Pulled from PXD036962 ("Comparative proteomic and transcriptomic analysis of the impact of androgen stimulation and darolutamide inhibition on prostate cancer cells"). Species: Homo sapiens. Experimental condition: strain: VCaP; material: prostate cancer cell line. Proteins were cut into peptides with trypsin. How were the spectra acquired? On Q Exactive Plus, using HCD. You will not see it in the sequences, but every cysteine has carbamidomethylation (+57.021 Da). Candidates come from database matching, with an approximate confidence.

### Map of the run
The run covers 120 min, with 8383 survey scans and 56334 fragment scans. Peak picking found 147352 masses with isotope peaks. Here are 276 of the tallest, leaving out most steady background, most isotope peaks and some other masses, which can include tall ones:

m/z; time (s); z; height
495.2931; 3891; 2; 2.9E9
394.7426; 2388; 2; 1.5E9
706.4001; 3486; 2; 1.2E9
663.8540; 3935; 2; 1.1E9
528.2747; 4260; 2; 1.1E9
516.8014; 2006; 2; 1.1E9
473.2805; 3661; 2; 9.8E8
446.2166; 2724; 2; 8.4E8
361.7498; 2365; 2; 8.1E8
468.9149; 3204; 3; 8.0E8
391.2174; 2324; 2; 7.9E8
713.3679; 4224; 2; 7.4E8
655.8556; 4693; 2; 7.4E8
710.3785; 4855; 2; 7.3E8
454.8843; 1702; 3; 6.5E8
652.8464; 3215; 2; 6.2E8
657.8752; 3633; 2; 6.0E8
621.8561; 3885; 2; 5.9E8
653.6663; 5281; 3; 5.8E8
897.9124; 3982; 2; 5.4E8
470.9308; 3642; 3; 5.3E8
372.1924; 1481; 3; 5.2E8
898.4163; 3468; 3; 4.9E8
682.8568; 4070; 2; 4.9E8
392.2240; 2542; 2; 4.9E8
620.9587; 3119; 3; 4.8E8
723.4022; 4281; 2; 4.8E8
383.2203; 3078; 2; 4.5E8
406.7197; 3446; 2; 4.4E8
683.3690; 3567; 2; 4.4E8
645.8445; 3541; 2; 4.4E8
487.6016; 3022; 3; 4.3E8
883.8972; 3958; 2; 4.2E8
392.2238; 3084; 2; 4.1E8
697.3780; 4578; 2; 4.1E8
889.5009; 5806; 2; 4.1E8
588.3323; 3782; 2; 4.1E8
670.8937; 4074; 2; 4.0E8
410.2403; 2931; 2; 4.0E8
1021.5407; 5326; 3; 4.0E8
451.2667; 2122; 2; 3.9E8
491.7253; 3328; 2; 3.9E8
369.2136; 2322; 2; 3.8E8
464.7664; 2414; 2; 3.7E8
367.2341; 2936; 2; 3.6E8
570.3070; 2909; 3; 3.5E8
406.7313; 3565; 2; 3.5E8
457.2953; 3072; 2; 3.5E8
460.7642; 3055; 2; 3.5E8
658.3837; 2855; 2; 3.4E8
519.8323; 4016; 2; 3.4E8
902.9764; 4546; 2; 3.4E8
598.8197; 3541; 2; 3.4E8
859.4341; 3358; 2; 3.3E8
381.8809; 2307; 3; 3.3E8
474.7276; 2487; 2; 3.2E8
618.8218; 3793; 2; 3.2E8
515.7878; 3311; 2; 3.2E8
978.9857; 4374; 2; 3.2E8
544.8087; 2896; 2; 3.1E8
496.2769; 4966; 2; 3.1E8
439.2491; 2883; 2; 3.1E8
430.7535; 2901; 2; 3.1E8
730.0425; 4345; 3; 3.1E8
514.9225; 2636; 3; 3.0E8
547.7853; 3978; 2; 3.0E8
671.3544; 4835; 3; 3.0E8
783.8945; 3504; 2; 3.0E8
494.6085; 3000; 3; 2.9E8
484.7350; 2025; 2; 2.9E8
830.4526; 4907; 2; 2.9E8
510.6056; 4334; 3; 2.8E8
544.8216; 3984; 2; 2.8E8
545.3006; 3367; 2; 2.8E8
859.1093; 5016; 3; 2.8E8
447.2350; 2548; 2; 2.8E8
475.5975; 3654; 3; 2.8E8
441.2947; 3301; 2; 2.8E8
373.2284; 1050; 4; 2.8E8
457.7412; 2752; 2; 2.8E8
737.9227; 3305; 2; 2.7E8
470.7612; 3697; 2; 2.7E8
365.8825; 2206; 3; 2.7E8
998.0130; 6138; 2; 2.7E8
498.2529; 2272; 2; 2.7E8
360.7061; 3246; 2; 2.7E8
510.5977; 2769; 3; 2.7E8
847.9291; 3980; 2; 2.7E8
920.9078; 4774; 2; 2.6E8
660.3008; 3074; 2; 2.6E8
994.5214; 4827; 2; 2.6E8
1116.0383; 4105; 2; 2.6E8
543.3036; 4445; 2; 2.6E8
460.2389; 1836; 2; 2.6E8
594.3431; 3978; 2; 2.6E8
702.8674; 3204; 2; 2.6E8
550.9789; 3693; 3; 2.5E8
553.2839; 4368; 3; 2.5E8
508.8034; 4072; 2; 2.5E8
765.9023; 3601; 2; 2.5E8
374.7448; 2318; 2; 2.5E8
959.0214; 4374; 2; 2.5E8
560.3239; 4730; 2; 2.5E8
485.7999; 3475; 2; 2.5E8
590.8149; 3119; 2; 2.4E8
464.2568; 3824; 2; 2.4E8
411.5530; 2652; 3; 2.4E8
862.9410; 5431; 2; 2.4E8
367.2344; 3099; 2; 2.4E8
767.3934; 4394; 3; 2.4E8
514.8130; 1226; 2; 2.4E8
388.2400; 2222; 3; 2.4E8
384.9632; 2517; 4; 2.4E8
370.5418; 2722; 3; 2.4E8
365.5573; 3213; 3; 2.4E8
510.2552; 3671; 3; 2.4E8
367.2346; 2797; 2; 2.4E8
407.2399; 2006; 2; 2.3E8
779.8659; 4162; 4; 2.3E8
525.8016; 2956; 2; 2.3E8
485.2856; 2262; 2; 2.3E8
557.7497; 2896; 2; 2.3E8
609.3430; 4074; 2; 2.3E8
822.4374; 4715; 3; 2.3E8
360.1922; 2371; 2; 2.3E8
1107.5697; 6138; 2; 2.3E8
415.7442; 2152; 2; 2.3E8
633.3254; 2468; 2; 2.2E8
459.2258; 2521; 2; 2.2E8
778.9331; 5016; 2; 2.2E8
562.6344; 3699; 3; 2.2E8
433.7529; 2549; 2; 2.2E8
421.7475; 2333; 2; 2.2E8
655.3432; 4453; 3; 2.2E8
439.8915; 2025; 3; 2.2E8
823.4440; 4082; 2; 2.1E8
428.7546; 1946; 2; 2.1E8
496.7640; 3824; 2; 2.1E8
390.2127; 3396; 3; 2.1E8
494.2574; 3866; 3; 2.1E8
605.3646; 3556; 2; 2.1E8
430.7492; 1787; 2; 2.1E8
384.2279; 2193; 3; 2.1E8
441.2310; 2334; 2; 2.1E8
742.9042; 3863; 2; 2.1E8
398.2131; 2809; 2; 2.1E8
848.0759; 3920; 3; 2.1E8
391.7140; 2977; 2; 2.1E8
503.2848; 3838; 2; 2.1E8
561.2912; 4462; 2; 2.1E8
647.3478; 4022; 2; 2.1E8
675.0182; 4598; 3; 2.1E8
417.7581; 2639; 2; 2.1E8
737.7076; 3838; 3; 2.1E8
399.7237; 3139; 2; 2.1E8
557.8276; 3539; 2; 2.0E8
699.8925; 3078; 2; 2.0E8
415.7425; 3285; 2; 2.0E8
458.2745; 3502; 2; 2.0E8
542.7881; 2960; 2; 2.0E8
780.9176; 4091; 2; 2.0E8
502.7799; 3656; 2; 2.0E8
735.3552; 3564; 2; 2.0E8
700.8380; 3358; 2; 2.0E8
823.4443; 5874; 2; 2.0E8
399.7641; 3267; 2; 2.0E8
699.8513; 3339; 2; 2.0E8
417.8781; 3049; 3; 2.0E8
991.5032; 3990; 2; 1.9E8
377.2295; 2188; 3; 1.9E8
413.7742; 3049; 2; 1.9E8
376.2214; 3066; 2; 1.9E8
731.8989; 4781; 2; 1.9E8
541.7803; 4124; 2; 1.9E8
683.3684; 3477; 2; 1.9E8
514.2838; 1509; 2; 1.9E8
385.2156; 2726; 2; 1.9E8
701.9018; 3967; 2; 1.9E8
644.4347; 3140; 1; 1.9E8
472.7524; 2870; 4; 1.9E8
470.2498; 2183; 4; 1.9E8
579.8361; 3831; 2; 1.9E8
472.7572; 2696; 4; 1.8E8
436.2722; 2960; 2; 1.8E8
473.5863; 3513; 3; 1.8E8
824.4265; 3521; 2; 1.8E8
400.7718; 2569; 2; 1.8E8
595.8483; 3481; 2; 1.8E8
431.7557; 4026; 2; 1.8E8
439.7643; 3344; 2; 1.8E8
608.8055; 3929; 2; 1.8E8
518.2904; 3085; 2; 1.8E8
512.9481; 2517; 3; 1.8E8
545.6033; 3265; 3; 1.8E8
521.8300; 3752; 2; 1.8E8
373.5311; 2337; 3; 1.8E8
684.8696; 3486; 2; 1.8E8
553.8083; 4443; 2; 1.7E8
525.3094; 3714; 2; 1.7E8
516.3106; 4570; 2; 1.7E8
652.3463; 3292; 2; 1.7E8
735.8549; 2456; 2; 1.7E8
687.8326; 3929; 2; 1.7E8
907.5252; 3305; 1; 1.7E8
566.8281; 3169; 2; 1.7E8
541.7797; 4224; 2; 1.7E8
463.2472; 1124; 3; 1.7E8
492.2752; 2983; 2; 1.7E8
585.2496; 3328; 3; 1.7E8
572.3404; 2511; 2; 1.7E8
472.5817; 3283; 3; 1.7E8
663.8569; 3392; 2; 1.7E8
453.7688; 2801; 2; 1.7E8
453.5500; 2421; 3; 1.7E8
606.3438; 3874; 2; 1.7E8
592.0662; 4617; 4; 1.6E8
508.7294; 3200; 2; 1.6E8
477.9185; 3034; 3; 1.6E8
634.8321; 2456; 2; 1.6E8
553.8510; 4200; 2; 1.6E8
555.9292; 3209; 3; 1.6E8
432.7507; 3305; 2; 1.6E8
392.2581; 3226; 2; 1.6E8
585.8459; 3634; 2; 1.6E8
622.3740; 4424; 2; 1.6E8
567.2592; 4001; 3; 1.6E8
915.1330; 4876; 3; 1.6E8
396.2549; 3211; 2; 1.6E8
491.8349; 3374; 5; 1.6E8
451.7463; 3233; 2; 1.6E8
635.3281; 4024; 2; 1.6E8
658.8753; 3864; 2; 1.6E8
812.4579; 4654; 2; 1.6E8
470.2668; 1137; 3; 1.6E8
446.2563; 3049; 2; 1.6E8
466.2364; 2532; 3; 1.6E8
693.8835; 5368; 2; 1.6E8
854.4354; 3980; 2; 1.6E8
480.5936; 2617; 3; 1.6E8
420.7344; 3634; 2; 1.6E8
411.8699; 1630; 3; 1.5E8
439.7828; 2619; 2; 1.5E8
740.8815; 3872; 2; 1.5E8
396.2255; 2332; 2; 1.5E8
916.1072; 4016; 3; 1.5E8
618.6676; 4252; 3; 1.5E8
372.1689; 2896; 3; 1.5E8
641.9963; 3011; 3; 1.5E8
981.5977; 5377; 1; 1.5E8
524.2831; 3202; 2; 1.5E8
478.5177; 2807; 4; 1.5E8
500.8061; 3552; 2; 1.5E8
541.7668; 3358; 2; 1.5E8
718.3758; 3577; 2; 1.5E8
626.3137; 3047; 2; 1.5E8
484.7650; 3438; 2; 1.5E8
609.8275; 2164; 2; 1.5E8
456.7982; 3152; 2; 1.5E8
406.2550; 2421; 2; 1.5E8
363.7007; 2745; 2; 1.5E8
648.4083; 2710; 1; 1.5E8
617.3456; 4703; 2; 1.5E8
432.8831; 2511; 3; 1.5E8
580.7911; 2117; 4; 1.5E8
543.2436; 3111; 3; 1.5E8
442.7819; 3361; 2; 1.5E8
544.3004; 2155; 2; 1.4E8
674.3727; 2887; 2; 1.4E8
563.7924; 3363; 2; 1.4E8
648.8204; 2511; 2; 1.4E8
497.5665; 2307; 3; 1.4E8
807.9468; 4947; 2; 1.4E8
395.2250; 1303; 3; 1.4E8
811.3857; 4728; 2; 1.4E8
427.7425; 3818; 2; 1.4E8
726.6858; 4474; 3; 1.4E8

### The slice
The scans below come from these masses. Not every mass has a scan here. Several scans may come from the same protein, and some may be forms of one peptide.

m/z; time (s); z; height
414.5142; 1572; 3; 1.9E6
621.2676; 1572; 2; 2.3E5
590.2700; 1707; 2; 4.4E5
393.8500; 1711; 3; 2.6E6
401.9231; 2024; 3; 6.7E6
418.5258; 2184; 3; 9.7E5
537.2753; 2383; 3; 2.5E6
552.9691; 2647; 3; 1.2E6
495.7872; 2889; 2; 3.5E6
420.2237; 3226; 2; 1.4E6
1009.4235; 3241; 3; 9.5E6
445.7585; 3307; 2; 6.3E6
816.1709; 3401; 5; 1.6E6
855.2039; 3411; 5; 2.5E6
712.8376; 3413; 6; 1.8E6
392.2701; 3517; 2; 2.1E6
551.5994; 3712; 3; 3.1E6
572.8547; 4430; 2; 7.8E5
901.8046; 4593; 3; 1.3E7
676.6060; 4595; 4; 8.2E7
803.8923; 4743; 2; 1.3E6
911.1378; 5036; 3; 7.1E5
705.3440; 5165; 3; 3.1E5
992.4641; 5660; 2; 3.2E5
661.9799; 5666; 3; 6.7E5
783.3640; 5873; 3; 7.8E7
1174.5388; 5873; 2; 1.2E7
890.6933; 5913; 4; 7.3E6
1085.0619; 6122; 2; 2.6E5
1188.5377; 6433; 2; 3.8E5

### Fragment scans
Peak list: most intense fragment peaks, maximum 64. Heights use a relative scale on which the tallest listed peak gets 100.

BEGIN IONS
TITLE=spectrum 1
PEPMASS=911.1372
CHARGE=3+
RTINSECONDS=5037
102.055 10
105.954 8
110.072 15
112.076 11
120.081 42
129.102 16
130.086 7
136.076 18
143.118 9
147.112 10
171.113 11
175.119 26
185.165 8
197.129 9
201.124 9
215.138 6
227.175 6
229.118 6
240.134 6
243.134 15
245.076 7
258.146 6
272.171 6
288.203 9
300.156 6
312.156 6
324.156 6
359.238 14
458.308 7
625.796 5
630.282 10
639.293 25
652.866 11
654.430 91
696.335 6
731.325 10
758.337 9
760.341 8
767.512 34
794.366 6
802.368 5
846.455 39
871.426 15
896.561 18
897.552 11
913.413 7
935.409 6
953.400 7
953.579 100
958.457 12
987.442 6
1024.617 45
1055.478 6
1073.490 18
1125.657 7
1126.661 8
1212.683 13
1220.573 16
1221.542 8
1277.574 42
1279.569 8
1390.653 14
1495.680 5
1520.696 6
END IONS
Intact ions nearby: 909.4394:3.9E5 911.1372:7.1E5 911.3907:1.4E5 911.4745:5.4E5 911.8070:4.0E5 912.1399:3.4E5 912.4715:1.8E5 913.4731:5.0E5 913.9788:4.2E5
Proposed sequence: K[Formyl]TFSHELSDFGLESTAGEIPVVAIR
How sure: 0.45
Alternative assignments: KT[Formyl]FSHELSDFGLESTAGEIPVVAIR [0.25]; [Formyl]-KTFSHELSDFGLESTAGEIPVVAIR [0.20]
From: Protein disulfide-isomerase A3 (PDIA3, P30101)
Matched peaks (best match):
102.055  immonium E
110.072  immonium H
120.081  immonium F
129.102  a(1)
143.118  int. GL-CO
171.113  int. GL
175.119  y(1)
197.129  int. PV
201.124  int. LS
215.138  int. EL-CO
240.134  b(2)-H2O
243.134  int. EL
258.146  b(2)
288.203  y(2)
300.156  int. GLE
359.238  y(3)
458.308  y(4)
630.282  b(11)-H2O++
639.293  b(11)++
654.430  y(6)
758.337  b(6)
767.512  y(7)
871.426  b(7)
896.561  y(8)
953.579  y(9)
958.457  b(8)
1024.617  y(10)
1055.478  b(9)-H2O
1073.490  b(9)
1125.657  y(11)
1126.661  y(11) isotope
1212.683  y(12)
1220.573  b(10)
1277.574  b(11)
1390.653  b(12)

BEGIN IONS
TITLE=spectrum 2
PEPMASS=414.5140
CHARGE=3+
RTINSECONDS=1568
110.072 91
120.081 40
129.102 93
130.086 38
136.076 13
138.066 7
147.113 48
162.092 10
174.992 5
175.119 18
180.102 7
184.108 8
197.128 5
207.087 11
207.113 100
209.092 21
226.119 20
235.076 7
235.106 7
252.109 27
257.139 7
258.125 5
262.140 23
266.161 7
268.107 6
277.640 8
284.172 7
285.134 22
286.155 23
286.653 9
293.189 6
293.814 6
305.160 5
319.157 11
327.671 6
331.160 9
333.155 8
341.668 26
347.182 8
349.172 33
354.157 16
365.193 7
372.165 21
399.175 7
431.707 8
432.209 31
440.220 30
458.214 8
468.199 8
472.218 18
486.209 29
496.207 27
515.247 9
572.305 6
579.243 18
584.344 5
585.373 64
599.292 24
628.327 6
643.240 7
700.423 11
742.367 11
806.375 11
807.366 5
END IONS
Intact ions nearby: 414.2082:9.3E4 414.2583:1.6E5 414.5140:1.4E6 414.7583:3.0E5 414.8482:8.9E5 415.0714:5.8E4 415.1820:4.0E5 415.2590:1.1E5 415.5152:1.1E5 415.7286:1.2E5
Proposed sequence: SFHNLM[Oxidation]M[Oxidation]SDK
How sure: 0.99
Alternative assignments: nothing close
From: Inositol 1,4,5-trisphosphate-gated calcium channel ITPR3 (ITPR3, Q14573)
Matched peaks:
110.072  immonium H
120.081  immonium F
129.102  y(1)-H2O
130.086  y(1)-NH3
147.113  y(1)
207.113  a(2)
235.076  int. M[Oxidation]S
235.106  b(2)
252.109  int. HN
257.139  int. FH-CO
262.140  y(2)
285.134  int. FH
331.160  y(3)-H2O
349.172  y(3)
354.157  b(3)-H2O
365.193  int. HNL
372.165  b(3)
399.175  int. FHN
432.209  y(4)-CH4SO
458.214  a(4)
468.199  b(4)-H2O
486.209  b(4)
496.207  y(4)
579.243  y(5)-CH4SO
599.292  b(5)
643.240  y(5)
806.375  y(7)-CH4SO

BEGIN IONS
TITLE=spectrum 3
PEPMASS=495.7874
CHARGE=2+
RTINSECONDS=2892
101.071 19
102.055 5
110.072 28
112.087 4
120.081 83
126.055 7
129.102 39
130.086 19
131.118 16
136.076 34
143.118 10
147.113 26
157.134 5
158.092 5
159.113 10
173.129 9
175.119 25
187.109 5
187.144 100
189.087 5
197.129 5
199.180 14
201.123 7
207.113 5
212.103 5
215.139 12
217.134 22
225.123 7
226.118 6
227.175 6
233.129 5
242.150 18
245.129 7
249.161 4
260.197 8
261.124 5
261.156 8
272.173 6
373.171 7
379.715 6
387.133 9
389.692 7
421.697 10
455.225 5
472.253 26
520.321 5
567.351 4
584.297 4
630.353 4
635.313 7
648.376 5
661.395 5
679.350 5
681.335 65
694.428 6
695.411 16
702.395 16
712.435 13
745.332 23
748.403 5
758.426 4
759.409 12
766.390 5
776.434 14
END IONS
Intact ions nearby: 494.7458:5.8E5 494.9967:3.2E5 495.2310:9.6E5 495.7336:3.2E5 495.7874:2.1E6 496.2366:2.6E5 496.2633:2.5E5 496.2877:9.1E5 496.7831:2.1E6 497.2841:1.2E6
Proposed sequence: TLQQM[Oxidation]LLK
How sure: 0.99
Alternative assignments: nothing close
From: Inositol 1,4,5-trisphosphate-gated calcium channel ITPR3 (ITPR3, Q14573)
Matched peaks:
101.071  immonium Q
129.102  y(1)-H2O
130.086  y(1)-NH3
147.113  y(1)
187.144  a(2)
197.129  b(2)-H2O
215.139  b(2)
260.197  y(2)
520.321  y(4)
648.376  y(5)
712.435  y(6)-CH4SO
759.409  y(6)-NH3
776.434  y(6)

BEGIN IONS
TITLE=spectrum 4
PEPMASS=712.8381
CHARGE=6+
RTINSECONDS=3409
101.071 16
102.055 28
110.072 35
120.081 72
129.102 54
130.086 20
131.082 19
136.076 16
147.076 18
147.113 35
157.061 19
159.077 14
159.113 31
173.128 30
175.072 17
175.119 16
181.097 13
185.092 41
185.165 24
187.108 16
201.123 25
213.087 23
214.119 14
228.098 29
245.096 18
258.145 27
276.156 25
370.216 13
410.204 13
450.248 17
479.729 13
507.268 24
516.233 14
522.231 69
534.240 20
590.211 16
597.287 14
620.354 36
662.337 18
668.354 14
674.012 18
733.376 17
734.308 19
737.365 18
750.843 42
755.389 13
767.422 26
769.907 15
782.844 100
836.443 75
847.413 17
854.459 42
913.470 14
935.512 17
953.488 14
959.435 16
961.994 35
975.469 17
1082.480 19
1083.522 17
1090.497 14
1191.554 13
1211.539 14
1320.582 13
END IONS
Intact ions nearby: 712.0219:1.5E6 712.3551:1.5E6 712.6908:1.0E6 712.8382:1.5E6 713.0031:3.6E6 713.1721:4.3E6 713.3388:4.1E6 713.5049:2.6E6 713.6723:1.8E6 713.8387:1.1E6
Proposed sequence: VNVHGIFSVSSASLVEVHKSEENEEPM[Oxidation]ETDQNAKEEEK
How sure: 0.90
Alternative assignments: nothing close
From: Heat shock 70 kDa protein 4 (HSPA4, P34932)
Matched peaks:
101.071  immonium Q
102.055  immonium E
110.072  immonium H
120.081  immonium F
129.102  y(1)-H2O
130.086  y(1)-NH3
131.082  int. SA-CO
147.076  int. SS-CO
147.113  y(1)
157.061  int. SS-H2O
159.077  int. SA
159.113  int. SV-CO
173.128  int. SL-CO
175.072  int. SS
187.108  int. SV
201.123  int. SL
214.119  b(2)
245.096  int. PM[Oxidation]
258.145  y(2)-H2O
276.156  y(2)
450.248  b(4)
479.729  y(8)-NH3++
507.268  b(5)
516.233  y(4)-H2O
522.231  y(13)+++
534.240  y(4)
590.211  int. PM[Oxidation]ETD
620.354  b(6)
662.337  y(5)
733.376  y(6)
734.308  y(12)++
750.843  y(13)-CH4SO++
767.422  b(7)
782.844  y(13)++
836.443  b(8)-H2O
847.413  y(7)
854.459  b(8)
935.512  b(9)-H2O
975.469  y(8)
1090.497  y(9)
1191.554  y(10)
1320.582  y(11)

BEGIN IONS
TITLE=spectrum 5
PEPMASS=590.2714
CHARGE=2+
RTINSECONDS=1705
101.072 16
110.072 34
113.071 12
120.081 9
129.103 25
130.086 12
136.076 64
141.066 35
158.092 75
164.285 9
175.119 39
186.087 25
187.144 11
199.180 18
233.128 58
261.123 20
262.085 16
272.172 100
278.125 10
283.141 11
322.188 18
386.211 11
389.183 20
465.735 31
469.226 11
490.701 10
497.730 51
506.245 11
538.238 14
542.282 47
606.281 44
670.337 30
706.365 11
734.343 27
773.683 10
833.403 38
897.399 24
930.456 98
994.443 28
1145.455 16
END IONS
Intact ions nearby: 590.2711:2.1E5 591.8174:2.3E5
Proposed sequence: NAPYQHM[Oxidation]FR
How sure: 0.99
Alternative assignments: nothing close
From: Inositol 1,4,5-trisphosphate-gated calcium channel ITPR3 (ITPR3, Q14573)
Matched peaks:
101.072  immonium Q
110.072  immonium H
120.081  immonium F
136.076  immonium Y
158.092  a(2)
175.119  y(1)
186.087  b(2)
233.128  int. PY-CO
261.123  int. PY
283.141  b(3)
322.188  y(2)
389.183  int. PYQ
465.735  y(7)-CH4SO++
469.226  y(3)
497.730  y(7)++
542.282  y(4)-CH4SO
606.281  y(4)
734.343  y(5)
833.403  y(6)-CH4SO
897.399  y(6)
930.456  y(7)-CH4SO
994.443  y(7)

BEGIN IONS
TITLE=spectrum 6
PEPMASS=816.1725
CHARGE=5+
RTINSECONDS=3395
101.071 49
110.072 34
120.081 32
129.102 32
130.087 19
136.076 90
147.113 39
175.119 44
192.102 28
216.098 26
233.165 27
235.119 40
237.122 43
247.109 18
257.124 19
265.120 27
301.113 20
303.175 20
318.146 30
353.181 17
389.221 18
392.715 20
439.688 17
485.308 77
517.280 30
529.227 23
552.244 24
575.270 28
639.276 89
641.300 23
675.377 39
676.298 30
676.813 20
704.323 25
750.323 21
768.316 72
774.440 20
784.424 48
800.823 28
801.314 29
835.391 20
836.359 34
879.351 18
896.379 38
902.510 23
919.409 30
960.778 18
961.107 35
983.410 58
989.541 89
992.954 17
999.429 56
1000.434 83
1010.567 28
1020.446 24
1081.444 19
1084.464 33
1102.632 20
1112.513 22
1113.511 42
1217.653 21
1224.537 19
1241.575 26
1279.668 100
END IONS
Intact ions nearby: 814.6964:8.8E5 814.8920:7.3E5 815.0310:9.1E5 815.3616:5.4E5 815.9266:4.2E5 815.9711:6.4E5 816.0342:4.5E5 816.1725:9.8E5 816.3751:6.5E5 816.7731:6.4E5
Proposed sequence: YTAAPHPLLSLDPHFSHDGTSSGDSSSGGLTSQESTM[Oxidation]ER selected as M+1
How sure: 0.90
Alternative assignments: nothing close
From: Signal-induced proliferation-associated 1-like protein 3 (SIPA1L3, O60292)
Matched peaks:
101.071  immonium Q
110.072  immonium H
120.081  immonium F
136.076  immonium Y
175.119  y(1)
216.098  int. SQ
235.119  int. PH
237.122  a(2)
247.109  b(2)-H2O
265.120  b(2)
318.146  b(3)-H2O
439.688  y(7)-H2O++
517.280  b(10)-H2O++
552.244  y(4)
639.276  y(5)
641.300  b(6)
704.323  y(6)-CH4SO
768.316  y(6)
835.391  b(24)+++
879.351  y(7)-NH3
896.379  y(7)
919.409  y(8)-CH4SO
983.410  y(8)
1084.464  y(9)
1113.511  y(32)+++
1279.668  b(12)

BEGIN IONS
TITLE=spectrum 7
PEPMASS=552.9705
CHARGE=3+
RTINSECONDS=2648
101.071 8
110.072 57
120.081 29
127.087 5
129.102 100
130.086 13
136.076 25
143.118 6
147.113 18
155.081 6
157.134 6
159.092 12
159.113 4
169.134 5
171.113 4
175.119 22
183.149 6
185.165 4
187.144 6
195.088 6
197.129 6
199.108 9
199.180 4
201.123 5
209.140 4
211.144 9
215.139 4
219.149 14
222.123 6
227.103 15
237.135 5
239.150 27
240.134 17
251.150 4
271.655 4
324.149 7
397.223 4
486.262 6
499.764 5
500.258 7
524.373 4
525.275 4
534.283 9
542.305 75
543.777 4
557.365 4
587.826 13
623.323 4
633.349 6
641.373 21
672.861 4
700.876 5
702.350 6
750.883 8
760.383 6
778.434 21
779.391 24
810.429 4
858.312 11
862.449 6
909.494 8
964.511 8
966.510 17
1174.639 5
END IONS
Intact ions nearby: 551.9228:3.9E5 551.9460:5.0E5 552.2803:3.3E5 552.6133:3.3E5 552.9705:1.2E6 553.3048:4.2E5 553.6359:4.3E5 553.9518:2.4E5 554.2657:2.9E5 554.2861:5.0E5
Proposed sequence: QKPEPLWHVPAQAR
How sure: 0.99
Alternative assignments: nothing close
From: Signal-induced proliferation-associated 1-like protein 3 (SIPA1L3, O60292)
Matched peaks:
101.071  a(1)
110.072  immonium H
120.081  b(2)-H2O++
159.092  immonium W
169.134  int. VP-CO
175.119  y(1)
183.149  int. PL-CO
197.129  int. VP
199.108  int. PE-CO
209.140  int. HV-CO
211.144  int. PL
227.103  int. PE
237.135  int. HV
239.150  b(2)-H2O
240.134  b(2)-NH3
271.655  y(5)++
397.223  int. PLW
499.764  b(8)-H2O++
500.258  b(8)-NH3++
525.275  y(5)-NH3
534.283  int. PLWH
542.305  y(5)
587.826  y(10)++
623.323  int. PEPLW
633.349  b(11)-H2O++
641.373  y(6)
700.876  y(12)++
760.383  int. PEPLWH
778.434  y(7)
862.449  b(7)-NH3
964.511  y(8)
1174.639  y(10)

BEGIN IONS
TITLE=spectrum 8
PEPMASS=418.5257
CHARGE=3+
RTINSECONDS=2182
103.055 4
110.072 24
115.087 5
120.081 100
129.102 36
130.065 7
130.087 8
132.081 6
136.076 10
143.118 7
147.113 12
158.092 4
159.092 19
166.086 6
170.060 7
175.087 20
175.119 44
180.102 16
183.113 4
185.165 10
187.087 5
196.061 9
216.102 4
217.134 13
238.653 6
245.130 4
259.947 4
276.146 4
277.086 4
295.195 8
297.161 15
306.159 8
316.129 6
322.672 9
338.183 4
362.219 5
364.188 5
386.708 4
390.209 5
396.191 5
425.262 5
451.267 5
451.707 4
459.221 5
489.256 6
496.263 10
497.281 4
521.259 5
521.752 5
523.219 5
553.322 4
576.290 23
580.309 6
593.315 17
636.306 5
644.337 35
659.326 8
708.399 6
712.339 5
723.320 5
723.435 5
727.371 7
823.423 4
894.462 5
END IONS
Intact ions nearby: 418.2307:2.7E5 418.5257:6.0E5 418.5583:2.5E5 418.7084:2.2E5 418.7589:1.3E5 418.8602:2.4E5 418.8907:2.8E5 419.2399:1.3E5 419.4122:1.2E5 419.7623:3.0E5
Proposed sequence: FWEM[Oxidation]PEKDR
How sure: 0.90
Alternative assignments: nothing close
From: ESF1 homolog (ESF1, Q9H501)
Matched peaks:
120.081  immonium F
158.092  y(1)-NH3
159.092  immonium W
175.119  y(1)
306.159  a(2)
322.672  y(5)++
364.188  y(6)-CH4SO++
396.191  y(6)++
451.707  y(7)-H2O++
644.337  y(5)
727.371  y(6)-CH4SO

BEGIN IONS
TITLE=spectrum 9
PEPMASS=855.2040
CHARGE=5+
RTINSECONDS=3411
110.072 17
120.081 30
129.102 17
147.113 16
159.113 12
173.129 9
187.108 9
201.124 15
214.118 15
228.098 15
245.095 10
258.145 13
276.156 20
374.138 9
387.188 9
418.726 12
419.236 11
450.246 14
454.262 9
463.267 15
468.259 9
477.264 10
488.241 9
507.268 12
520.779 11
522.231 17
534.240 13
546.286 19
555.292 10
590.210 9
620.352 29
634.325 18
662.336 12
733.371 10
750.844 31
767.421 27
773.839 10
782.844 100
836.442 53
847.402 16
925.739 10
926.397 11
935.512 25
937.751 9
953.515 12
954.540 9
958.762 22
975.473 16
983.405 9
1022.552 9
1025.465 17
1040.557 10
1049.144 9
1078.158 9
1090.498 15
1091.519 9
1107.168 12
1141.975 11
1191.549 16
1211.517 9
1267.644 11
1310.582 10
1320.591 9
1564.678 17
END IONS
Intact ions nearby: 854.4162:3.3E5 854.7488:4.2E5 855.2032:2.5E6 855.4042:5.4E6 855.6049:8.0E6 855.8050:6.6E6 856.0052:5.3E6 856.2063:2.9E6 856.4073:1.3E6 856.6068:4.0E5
The same neutral mass as scan 4, at another charge and at about the same time. Recurring here: scan 4's y(5), y(6), y(8), y(9), y(10), y(11), y(13)++ and y(13)+++.
Proposed sequence: VNVHGIFSVSSASLVEVHKSEENEEPM[Oxidation]ETDQNAKEEEK
How sure: 0.99
Alternative assignments: nothing close
From: Heat shock 70 kDa protein 4 (HSPA4, P34932)
Matched peaks:
110.072  immonium H
120.081  immonium F
129.102  y(1)-H2O
147.113  y(1)
159.113  int. SV-CO
173.129  int. SL-CO
187.108  int. SV
201.124  int. SL
214.118  b(2)
245.095  int. PM[Oxidation]
258.145  y(2)-H2O
276.156  y(2)
374.138  int. EPM[Oxidation]
387.188  y(3)-H2O
418.726  b(8)-H2O++
450.246  b(4)
468.259  b(9)-H2O++
477.264  b(9)++
488.241  y(8)++
507.268  b(5)
520.779  b(10)++
522.231  y(13)+++
534.240  y(4)
555.292  b(11)-H2O++
590.210  int. PM[Oxidation]ETD
620.352  b(6)
634.325  b(13)-H2O++
662.336  y(5)
733.371  y(6)
750.844  y(13)-CH4SO++
767.421  b(7)
773.839  y(13)-H2O++
782.844  y(13)++
836.442  b(8)-H2O
925.739  y(23)+++
935.512  b(9)-H2O
953.515  b(9)
958.762  y(24)+++
975.473  y(8)
1025.465  y(26)+++
1040.557  b(10)
1049.144  y(27)+++
1078.158  y(28)+++
1090.498  y(9)
1107.168  y(29)+++
1191.549  y(10)
1267.644  b(13)-H2O
1320.591  y(11)
1564.678  y(13)

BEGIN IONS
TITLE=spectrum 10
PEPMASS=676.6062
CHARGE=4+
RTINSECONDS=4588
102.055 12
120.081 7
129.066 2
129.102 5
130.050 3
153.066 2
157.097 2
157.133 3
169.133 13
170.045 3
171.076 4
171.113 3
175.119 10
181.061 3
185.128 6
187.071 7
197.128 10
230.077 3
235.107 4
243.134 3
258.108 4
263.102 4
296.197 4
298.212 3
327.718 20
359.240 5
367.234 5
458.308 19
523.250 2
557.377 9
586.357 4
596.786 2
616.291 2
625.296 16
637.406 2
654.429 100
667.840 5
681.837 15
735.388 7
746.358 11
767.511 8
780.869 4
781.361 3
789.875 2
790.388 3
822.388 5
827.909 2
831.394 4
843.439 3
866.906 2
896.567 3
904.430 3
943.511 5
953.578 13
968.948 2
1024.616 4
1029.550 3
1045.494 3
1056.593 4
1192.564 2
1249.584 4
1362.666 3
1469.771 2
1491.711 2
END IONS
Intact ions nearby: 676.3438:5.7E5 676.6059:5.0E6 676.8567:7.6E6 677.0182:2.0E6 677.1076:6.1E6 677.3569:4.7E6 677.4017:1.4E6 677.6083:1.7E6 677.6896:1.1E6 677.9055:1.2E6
Proposed sequence: KTFSHELSDFGLESTAGEIPVVAIR
How sure: 0.99
Alternative assignments: nothing close
From: Protein disulfide-isomerase A3 (PDIA3, P30101)
Matched peaks:
102.055  immonium E
120.081  immonium F
129.066  int. AG
157.133  int. AI-CO
169.133  int. PV-CO
171.113  int. GL
175.119  y(1)
185.128  int. AI
187.071  int. GE
197.128  int. PV
235.107  int. FS
243.134  int. EL
258.108  int. AGE
263.102  int. DF
296.197  int. PVV
327.718  y(6)++
359.240  y(3)
367.234  int. PVVA
458.308  y(4)
523.250  b(9)++
557.377  y(5)
596.786  b(10)++
616.291  b(11)-H2O++
625.296  b(11)++
637.406  y(6)-NH3
654.429  y(6)
681.837  b(12)++
746.358  b(13)++
767.511  y(7)
780.869  b(14)-H2O++
781.361  b(14)-NH3++
789.875  b(14)++
831.394  b(15)-H2O++
843.439  b(7)
866.906  b(16)-H2O++
904.430  b(17)++
953.578  y(9)
968.948  b(18)++
1024.616  y(10)
1045.494  b(9)
1192.564  b(10)
1249.584  b(11)
1362.666  b(12)
1491.711  b(13)

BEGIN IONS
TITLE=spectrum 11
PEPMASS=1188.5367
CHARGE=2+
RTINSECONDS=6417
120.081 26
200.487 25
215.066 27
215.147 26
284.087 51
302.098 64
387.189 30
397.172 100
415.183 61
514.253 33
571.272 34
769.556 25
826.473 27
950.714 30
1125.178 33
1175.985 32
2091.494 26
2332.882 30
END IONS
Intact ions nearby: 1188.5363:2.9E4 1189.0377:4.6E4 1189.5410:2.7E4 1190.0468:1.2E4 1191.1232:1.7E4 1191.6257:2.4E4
Proposed sequence: [Formyl]-DASIVGFFDDSFSEAHSEFLK
How sure: 0.40
Alternative assignments: nothing close
From: Protein disulfide-isomerase A3 (PDIA3, P30101), if the peptide is right
Matched peaks:
120.081  immonium F
215.066  b(2)
284.087  b(3)-H2O
302.098  b(3)
387.189  a(4)
397.172  b(4)-H2O
415.183  b(4)
514.253  b(5)
571.272  b(6)

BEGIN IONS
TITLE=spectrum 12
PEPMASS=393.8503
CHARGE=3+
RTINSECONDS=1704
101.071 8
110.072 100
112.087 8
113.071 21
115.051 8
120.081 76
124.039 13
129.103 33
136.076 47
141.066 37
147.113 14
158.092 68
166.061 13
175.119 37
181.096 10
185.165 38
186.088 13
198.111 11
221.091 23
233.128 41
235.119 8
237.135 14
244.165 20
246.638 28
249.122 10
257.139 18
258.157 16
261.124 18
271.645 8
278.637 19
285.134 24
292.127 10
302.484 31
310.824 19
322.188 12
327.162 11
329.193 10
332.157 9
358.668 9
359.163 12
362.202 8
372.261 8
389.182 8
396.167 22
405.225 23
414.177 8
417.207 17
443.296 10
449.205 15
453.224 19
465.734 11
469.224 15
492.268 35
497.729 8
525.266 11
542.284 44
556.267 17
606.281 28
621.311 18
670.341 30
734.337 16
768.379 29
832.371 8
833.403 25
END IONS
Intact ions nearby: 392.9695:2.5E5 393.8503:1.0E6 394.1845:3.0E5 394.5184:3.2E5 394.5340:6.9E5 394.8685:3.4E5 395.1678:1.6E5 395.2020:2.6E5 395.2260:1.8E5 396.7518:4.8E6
The same neutral mass as scan 5, at another charge and at about the same time. Shared peaks include that scan's b(2), y(1), y(2), y(3), y(4), y(5) and y(7)++.
Proposed sequence: NAPYQHM[Oxidation]FR
How sure: 0.99
Alternative assignments: nothing close
From: Inositol 1,4,5-trisphosphate-gated calcium channel ITPR3 (ITPR3, Q14573)
Matched peaks:
101.071  immonium Q
110.072  immonium H
112.087  immonium R-NH3
120.081  immonium F
136.076  immonium Y
158.092  a(2)
175.119  y(1)
186.088  b(2)
322.188  y(2)
332.157  y(7)+++
359.163  y(5)-NH3++
389.182  int. PYQ
405.225  y(3)-CH4SO
417.207  y(6)-CH4SO++
449.205  y(6)++
465.734  y(7)-CH4SO++
469.224  y(3)
497.729  y(7)++
542.284  y(4)-CH4SO
606.281  y(4)
670.341  y(5)-CH4SO
734.337  y(5)
833.403  y(6)-CH4SO

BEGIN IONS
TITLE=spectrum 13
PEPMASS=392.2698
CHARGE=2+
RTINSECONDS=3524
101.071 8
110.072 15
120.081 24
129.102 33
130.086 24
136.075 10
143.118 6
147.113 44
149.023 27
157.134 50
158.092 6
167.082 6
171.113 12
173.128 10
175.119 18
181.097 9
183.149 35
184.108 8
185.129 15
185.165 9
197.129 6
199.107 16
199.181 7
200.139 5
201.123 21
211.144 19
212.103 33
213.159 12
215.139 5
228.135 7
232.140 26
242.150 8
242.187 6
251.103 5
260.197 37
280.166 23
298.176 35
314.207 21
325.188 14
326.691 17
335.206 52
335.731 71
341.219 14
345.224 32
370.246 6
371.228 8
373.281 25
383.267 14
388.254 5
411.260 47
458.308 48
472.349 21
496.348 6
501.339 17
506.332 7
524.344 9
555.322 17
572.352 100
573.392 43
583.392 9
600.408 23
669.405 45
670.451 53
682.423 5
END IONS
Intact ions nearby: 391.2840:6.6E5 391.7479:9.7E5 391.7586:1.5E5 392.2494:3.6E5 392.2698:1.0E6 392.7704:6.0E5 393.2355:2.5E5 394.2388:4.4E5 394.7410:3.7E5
Proposed sequence: LPTVLLK
How sure: 0.65
Alternative assignments: LPLSLLK [0.20]; LPTVLIK [0.10]
From: U3 small nucleolar ribonucleoprotein protein IMP3 (IMP3, Q9NV31) (or a close relative), if the peptide is right
Matched peaks (best match):
129.102  y(1)-H2O
130.086  y(1)-NH3
147.113  y(1)
183.149  a(2)
211.144  b(2)
242.187  y(2)-H2O
260.197  y(2)
280.166  int. PTV-H2O
298.176  int. PTV
314.207  int. TVL
335.731  y(6)++
373.281  y(3)
383.267  p-H2O++
411.260  b(4)
472.349  y(4)
496.348  a(5)
506.332  b(5)-H2O
524.344  b(5)
573.392  y(5)
670.451  y(6)
Probably co-isolated: LPNLLGR, charge 2, m/z 391.75; its peaks: y(1) 175.119, y(2) 232.140, b(3) 325.188, y(3) 345.224, y(4) 458.308, y(5) 572.352, y(6) 669.405

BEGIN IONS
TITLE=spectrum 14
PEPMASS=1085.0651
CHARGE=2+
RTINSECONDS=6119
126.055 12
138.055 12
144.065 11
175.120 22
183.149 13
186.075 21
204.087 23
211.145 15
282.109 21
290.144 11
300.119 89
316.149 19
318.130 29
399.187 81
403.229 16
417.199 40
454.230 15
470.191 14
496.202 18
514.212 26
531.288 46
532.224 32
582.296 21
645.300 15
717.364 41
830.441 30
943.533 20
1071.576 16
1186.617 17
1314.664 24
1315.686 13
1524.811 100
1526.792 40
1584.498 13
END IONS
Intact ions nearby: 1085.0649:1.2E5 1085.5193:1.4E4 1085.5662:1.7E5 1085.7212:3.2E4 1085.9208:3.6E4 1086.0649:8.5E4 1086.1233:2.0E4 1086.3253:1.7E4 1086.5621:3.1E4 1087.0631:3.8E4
Proposed sequence: [Formyl]-TSTVDLPIENQLLWQIDR
How sure: 0.85
Alternative assignments: nothing close
From: Heat shock 70 kDa protein 4 (HSPA4, P34932)
Matched peaks:
175.120  y(1)
183.149  int. LP-CO
211.145  int. LP
290.144  y(2)
300.119  b(3)-H2O
316.149  int. TVD
318.130  b(3)
399.187  b(4)-H2O
403.229  y(3)
417.199  b(4)
454.230  int. PIEN
514.212  b(5)-H2O
531.288  y(4)
532.224  b(5)
645.300  b(6)
717.364  y(5)
830.441  y(6)
943.533  y(7)
1071.576  y(8)
1314.664  y(10)
1524.811  y(12)

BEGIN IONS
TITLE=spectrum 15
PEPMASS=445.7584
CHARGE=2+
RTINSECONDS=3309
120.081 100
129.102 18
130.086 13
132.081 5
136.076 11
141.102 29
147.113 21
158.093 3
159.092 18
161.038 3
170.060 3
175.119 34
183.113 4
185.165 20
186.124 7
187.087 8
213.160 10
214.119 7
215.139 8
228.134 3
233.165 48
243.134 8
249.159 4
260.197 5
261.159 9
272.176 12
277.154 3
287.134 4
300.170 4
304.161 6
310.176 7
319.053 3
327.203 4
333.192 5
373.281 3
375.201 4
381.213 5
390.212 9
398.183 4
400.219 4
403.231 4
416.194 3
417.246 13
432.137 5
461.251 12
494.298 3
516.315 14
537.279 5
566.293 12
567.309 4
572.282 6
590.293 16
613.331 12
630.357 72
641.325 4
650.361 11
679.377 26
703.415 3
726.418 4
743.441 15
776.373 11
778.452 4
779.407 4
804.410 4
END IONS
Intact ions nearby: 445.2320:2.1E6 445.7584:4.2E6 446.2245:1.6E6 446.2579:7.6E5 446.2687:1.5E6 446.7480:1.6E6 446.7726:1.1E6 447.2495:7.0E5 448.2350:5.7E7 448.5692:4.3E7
Proposed sequence: FLNVIER
How sure: 0.99
Alternative assignments: nothing close
From: Lysine-specific demethylase 4B (KDM4B, O94953)
Matched peaks:
120.081  immonium F
158.093  y(1)-NH3
175.119  y(1)
185.165  int. VI-CO
186.124  int. NV-CO
213.160  int. VI
214.119  int. NV
215.139  int. IE-CO
228.134  int. LN
233.165  a(2)
243.134  int. IE
261.159  b(2)
287.134  y(2)-NH3
304.161  y(2)
327.203  int. LNV
375.201  b(3)
400.219  y(3)-NH3
417.246  y(3)
516.315  y(4)
613.331  y(5)-NH3
630.357  y(5)
726.418  y(6)-NH3
743.441  y(6)
Probably co-isolated: LWEAGWK, charge 2, m/z 445.23; its peaks: y(1) 147.113, b(2) 300.170, y(2) 333.192, y(3) 390.212, y(4) 461.251, y(5) 590.293, y(6) 776.373

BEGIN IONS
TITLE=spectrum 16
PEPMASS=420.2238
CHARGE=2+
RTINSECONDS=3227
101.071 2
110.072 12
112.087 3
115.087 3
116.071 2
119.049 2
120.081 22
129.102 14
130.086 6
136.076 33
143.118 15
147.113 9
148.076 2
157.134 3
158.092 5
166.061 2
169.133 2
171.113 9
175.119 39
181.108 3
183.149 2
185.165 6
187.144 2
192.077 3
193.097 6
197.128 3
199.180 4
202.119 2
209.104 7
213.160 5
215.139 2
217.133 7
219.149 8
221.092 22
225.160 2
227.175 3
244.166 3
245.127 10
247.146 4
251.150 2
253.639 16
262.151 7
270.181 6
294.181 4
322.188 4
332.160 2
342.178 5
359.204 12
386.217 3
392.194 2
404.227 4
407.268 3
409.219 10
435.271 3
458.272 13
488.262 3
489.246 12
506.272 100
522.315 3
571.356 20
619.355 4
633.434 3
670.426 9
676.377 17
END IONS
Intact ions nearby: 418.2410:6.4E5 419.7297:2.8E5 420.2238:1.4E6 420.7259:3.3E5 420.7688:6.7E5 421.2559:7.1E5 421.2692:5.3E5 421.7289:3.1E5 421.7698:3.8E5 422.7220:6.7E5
Proposed sequence: YGIPFSR
How sure: 0.99
Alternative assignments: nothing close
From: Lysine-specific demethylase 4B (KDM4B, O94953)
Matched peaks:
112.087  immonium R-NH3
120.081  immonium F
136.076  immonium Y
143.118  int. GI-CO
158.092  y(1)-NH3
171.113  int. GI
175.119  y(1)
193.097  a(2)
221.092  b(2)
245.127  y(2)-NH3
253.639  y(4)++
262.151  y(2)
332.160  int. PFS
392.194  y(3)-NH3
409.219  y(3)
488.262  y(4)-H2O
489.246  y(4)-NH3
506.272  y(4)
619.355  y(5)
676.377  y(6)

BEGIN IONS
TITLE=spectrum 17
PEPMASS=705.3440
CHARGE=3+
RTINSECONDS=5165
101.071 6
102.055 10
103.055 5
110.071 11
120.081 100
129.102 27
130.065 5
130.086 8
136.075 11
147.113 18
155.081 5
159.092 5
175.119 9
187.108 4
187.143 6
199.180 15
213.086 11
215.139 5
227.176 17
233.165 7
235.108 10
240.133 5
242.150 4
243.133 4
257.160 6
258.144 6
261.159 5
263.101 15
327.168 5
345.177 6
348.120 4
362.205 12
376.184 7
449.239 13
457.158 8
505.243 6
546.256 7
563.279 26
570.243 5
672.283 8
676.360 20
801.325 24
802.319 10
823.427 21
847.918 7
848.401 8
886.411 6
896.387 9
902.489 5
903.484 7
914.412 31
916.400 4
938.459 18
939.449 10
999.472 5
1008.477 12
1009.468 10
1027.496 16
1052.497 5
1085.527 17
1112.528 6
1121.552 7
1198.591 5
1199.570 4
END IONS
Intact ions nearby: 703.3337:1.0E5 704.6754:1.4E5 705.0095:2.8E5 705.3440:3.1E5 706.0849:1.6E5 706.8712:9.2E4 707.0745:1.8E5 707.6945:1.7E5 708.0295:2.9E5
Proposed sequence: KSEPDDELLFDFLNSSQK selected as M+2
How sure: 0.99
Alternative assignments: nothing close
From: Golgin subfamily A member 5 (GOLGA5, Q8TBA6)
Matched peaks:
101.071  immonium Q
102.055  immonium E
120.081  immonium F
129.102  y(1)-H2O
130.086  y(1)-NH3
147.113  y(1)
199.180  int. LL-CO
213.086  int. PD
215.139  int. EL-CO
227.176  int. LL
233.165  int. LF-CO
235.108  int. FD-CO
243.133  int. EL
257.160  y(2)-H2O
258.144  y(2)-NH3
261.159  int. LF
263.101  int. FD
327.168  b(3)-H2O
345.177  b(3)
362.205  y(3)
449.239  y(4)
457.158  int. EPDD
505.243  b(9)-H2O++
546.256  y(5)-NH3
563.279  y(5)
570.243  int. PDDEL
672.283  b(6)
676.360  y(6)
801.325  b(7)
823.427  y(7)
886.411  a(8)
914.412  b(8)
938.459  y(8)
1027.496  b(9)
1085.527  y(9)

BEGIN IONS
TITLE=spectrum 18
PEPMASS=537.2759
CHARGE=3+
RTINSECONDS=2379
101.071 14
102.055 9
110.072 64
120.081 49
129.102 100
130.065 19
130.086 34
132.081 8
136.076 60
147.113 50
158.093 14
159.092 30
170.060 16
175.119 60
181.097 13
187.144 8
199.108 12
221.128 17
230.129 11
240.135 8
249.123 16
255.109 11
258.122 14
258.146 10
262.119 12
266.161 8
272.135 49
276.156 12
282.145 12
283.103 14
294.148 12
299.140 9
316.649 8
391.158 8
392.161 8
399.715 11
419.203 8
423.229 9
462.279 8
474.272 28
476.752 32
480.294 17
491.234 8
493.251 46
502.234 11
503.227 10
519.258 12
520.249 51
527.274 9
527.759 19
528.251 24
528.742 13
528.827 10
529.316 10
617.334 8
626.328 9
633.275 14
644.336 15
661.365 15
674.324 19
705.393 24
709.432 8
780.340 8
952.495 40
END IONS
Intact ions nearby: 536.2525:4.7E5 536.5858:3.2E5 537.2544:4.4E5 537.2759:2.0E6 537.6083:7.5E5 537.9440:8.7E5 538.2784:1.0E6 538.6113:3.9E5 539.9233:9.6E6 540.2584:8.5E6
Proposed sequence: WATPTTPGHAQSLSR
How sure: 0.99
Alternative assignments: nothing close
From: Signal-induced proliferation-associated 1-like protein 3 (SIPA1L3, O60292)
Matched peaks:
101.071  immonium Q
110.072  immonium H
158.093  y(1)-NH3
159.092  immonium W
175.119  y(1)
230.129  a(2)
258.122  b(2)
399.715  y(7)++
476.752  y(9)++
491.234  int. PGHAQ
527.274  y(10)++
626.328  y(12)++
644.336  y(6)-NH3
661.365  y(6)
952.495  y(9)

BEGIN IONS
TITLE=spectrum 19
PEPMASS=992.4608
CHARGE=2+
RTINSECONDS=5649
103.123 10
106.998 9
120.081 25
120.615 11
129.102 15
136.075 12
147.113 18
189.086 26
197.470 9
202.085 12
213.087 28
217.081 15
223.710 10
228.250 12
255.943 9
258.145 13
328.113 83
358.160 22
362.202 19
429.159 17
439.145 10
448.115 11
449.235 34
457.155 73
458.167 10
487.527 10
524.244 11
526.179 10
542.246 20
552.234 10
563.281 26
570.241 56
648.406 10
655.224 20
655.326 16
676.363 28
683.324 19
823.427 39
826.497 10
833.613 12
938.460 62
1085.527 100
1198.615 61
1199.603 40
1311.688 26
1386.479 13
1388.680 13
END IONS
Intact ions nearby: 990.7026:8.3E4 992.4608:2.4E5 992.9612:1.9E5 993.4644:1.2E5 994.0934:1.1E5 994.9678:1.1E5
Proposed sequence: SEPDDELLFDFLNSSQK
How sure: 0.99
Alternative assignments: nothing close
From: Golgin subfamily A member 5 (GOLGA5, Q8TBA6)
Matched peaks:
120.081  immonium F
129.102  y(1)-H2O
147.113  y(1)
189.086  a(2)
213.087  int. PD
217.081  b(2)
258.145  y(2)-NH3
328.113  int. PDD
358.160  int. DEL
362.202  y(3)
429.159  b(4)
449.235  y(4)
457.155  int. EPDD
526.179  b(5)-H2O
563.281  y(5)
570.241  int. PDDEL
655.224  b(6)-H2O
676.363  y(6)
683.324  int. PDDELL
823.427  y(7)
938.460  y(8)
1085.527  y(9)
1198.615  y(10)
1311.688  y(11)

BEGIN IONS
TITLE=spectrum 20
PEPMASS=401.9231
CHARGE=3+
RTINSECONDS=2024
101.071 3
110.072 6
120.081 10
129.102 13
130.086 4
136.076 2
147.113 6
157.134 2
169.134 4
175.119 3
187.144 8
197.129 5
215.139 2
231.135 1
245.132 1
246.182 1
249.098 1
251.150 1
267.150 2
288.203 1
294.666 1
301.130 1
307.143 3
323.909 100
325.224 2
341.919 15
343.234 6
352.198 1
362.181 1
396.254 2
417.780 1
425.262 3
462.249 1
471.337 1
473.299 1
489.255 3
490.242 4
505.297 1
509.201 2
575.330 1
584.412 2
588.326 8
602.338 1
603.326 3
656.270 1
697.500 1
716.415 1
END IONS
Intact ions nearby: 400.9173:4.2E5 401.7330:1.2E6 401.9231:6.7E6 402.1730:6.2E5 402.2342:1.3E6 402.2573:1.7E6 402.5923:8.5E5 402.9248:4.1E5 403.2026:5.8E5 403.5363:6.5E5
Proposed sequence: QLQHLLKPVK
How sure: 0.99
Alternative assignments: nothing close
From: Inositol 1,4,5-trisphosphate-gated calcium channel ITPR3 (ITPR3, Q14573)
Matched peaks:
101.071  a(1)
110.072  immonium H
129.102  y(1)-H2O
130.086  y(1)-NH3
147.113  y(1)
245.132  b(4)-H2O++
246.182  y(2)
325.224  y(3)-H2O
343.234  y(3)
352.198  b(3)-H2O
396.254  p-NH3+++
417.780  y(7)++
471.337  y(4)
473.299  y(8)-NH3++
489.255  b(4)-H2O
490.242  b(4)-NH3
584.412  y(5)
602.338  b(5)-H2O
603.326  b(5)-NH3
697.500  y(6)
716.415  b(6)-NH3

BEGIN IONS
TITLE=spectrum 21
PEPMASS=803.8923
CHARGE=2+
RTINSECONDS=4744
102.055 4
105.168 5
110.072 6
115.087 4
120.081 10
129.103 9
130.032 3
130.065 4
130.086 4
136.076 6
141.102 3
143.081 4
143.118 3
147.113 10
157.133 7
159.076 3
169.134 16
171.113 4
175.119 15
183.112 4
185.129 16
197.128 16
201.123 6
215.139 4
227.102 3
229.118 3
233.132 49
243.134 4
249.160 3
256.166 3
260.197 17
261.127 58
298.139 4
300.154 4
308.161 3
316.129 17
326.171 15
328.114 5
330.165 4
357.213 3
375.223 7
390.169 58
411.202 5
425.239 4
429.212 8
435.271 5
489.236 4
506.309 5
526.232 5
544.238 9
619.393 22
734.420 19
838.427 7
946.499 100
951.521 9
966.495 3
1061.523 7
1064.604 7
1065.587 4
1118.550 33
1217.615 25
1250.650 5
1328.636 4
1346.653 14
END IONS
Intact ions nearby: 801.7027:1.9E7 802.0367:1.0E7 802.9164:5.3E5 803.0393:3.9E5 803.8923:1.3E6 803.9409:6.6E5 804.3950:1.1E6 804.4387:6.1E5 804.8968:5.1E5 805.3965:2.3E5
Proposed sequence: M[Oxidation]LEVGDPDDLAFLR
How sure: 0.99
Alternative assignments: nothing close
From: Mannosyl-oligosaccharide glucosidase (MOGS, Q13724)
Matched peaks:
102.055  immonium E
120.081  immonium F
157.133  int. LA-CO
175.119  y(1)
185.129  int. LA
197.128  b(2)-CH4SO
201.123  int. EV-CO
215.139  int. LE-CO
229.118  int. EV
233.132  a(2)
243.134  int. LE
261.127  b(2)
300.154  int. DLA
326.171  b(3)-CH4SO
328.114  int. DPD
390.169  b(3)
425.239  b(4)-CH4SO
435.271  y(3)
489.236  b(4)
506.309  y(4)
619.393  y(5)
734.420  y(6)
946.499  y(8)
1061.523  y(9)
1118.550  y(10)
1217.615  y(11)
1328.636  y(12)-H2O
1346.653  y(12)

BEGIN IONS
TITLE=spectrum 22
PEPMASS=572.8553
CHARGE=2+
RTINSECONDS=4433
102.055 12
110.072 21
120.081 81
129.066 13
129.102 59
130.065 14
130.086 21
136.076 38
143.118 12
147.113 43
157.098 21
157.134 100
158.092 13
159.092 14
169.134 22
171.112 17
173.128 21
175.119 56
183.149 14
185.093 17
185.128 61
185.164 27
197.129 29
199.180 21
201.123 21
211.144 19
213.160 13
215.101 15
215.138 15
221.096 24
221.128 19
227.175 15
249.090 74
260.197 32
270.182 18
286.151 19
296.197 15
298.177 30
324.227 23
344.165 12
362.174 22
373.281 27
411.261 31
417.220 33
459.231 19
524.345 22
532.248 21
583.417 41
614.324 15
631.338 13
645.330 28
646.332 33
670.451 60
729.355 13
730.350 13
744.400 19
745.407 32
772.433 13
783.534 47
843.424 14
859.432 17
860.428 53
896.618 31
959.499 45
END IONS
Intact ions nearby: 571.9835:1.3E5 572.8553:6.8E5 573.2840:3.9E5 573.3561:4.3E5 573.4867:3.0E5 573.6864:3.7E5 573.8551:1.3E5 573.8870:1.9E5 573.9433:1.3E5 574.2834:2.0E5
Proposed sequence: M[Oxidation]TLISPIILK
How sure: 0.99
Alternative assignments: nothing close
From: Lysine-specific demethylase 4B (KDM4B, O94953)
Matched peaks:
129.102  y(1)-H2O
130.086  y(1)-NH3
147.113  y(1)
185.093  b(2)-CH4SO
221.096  a(2)
249.090  b(2)
260.197  y(2)
298.177  b(3)-CH4SO
324.227  int. PII
344.165  b(3)-H2O
362.174  b(3)
373.281  y(3)
411.261  b(4)-CH4SO
583.417  y(5)
670.451  y(6)
772.433  b(7)
783.534  y(7)
896.618  y(8)

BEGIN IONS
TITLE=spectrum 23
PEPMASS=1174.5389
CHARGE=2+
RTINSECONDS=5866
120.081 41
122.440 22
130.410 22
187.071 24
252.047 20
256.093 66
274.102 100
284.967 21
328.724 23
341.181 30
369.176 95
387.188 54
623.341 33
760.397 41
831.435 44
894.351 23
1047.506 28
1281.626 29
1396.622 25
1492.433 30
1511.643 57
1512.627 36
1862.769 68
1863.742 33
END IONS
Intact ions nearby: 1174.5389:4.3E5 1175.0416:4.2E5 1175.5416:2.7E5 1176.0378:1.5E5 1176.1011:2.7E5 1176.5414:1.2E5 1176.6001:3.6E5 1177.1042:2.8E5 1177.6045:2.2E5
Proposed sequence: DASIVGFFDDSFSEAHSEFLK
How sure: 0.99
Alternative assignments: nothing close
From: Protein disulfide-isomerase A3 (PDIA3, P30101)
Matched peaks:
120.081  immonium F
187.071  b(2)
256.093  b(3)-H2O
274.102  b(3)
369.176  b(4)-H2O
387.188  b(4)
623.341  y(5)
760.397  y(6)
831.435  y(7)
1047.506  y(9)
1281.626  y(11)
1396.622  y(12)
1511.643  y(13)

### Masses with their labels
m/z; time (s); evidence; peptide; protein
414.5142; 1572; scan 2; SFHNLM[Oxidation]M[Oxidation]SDK; ITPR3
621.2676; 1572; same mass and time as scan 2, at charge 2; SFHNLM[Oxidation]M[Oxidation]SDK; ITPR3
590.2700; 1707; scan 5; NAPYQHM[Oxidation]FR; ITPR3
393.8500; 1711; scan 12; NAPYQHM[Oxidation]FR; ITPR3
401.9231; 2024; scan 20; QLQHLLKPVK; ITPR3
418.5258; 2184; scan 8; FWEM[Oxidation]PEKDR; ESF1
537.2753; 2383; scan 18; WATPTTPGHAQSLSR; SIPA1L3
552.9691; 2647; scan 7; QKPEPLWHVPAQAR; SIPA1L3
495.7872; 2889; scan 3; TLQQM[Oxidation]LLK; ITPR3
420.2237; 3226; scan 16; YGIPFSR; KDM4B
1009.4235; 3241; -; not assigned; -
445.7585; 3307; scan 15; FLNVIER; KDM4B
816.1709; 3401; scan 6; YTAAPHPLLSLDPHFSHDGTSSGDSSSGGLTSQESTM[Oxidation]ER selected as M+1; SIPA1L3
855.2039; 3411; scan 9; VNVHGIFSVSSASLVEVHKSEENEEPM[Oxidation]ETDQNAKEEEK; HSPA4
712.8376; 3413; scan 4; VNVHGIFSVSSASLVEVHKSEENEEPM[Oxidation]ETDQNAKEEEK; HSPA4
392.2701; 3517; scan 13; LPTVLLK (uncertain); IMP3 (or a close relative), if the peptide is right
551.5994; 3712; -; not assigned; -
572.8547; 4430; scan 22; M[Oxidation]TLISPIILK; KDM4B
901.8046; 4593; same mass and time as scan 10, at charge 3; KTFSHELSDFGLESTAGEIPVVAIR; PDIA3
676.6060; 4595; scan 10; KTFSHELSDFGLESTAGEIPVVAIR; PDIA3
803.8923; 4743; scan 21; M[Oxidation]LEVGDPDDLAFLR; MOGS
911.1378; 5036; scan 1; K[Formyl]TFSHELSDFGLESTAGEIPVVAIR (site uncertain); PDIA3
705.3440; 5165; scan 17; KSEPDDELLFDFLNSSQK selected as M+2; GOLGA5
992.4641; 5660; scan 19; SEPDDELLFDFLNSSQK; GOLGA5
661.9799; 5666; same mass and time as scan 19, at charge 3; SEPDDELLFDFLNSSQK; GOLGA5
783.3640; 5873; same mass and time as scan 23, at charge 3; DASIVGFFDDSFSEAHSEFLK; PDIA3
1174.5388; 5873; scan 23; DASIVGFFDDSFSEAHSEFLK; PDIA3
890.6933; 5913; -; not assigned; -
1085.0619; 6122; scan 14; [Formyl]-TSTVDLPIENQLLWQIDR; HSPA4
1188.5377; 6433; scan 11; [Formyl]-DASIVGFFDDSFSEAHSEFLK (only a guess); PDIA3, if the peptide is right

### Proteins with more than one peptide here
- Scans 1, 10 and 23: 2 peptides of Protein disulfide-isomerase A3 (PDIA3, P30101). These scans cover residues 153-173 and 305-329 of its 505 residues. Scan 11 may belong here too.
- Scans 2, 3, 5, 12 and 20: 4 peptides of Inositol 1,4,5-trisphosphate-gated calcium channel ITPR3 (ITPR3, Q14573). These scans cover residues 546-554, 1668-1675, 1771-1780 and 2066-2075 of its 2671 residues.
- Scans 4, 9 and 14: 2 peptides of Heat shock 70 kDa protein 4 (HSPA4, P34932). These scans cover residues 484-521 and 574-591 of its 840 residues.
- Scans 6, 7 and 18: 3 peptides of Signal-induced proliferation-associated 1-like protein 3 (SIPA1L3, O60292). These scans cover residues 1098-1112 and 1179-1231 of its 1781 residues.
- Scans 15, 16 and 22: 3 peptides of Lysine-specific demethylase 4B (KDM4B, O94953). These scans cover residues 243-252, 254-260 and 829-835 of its 1096 residues.
- Scans 17 and 19: 2 peptides of Golgin subfamily A member 5 (GOLGA5, Q8TBA6). These scans cover residues 115-132 of its 731 residues.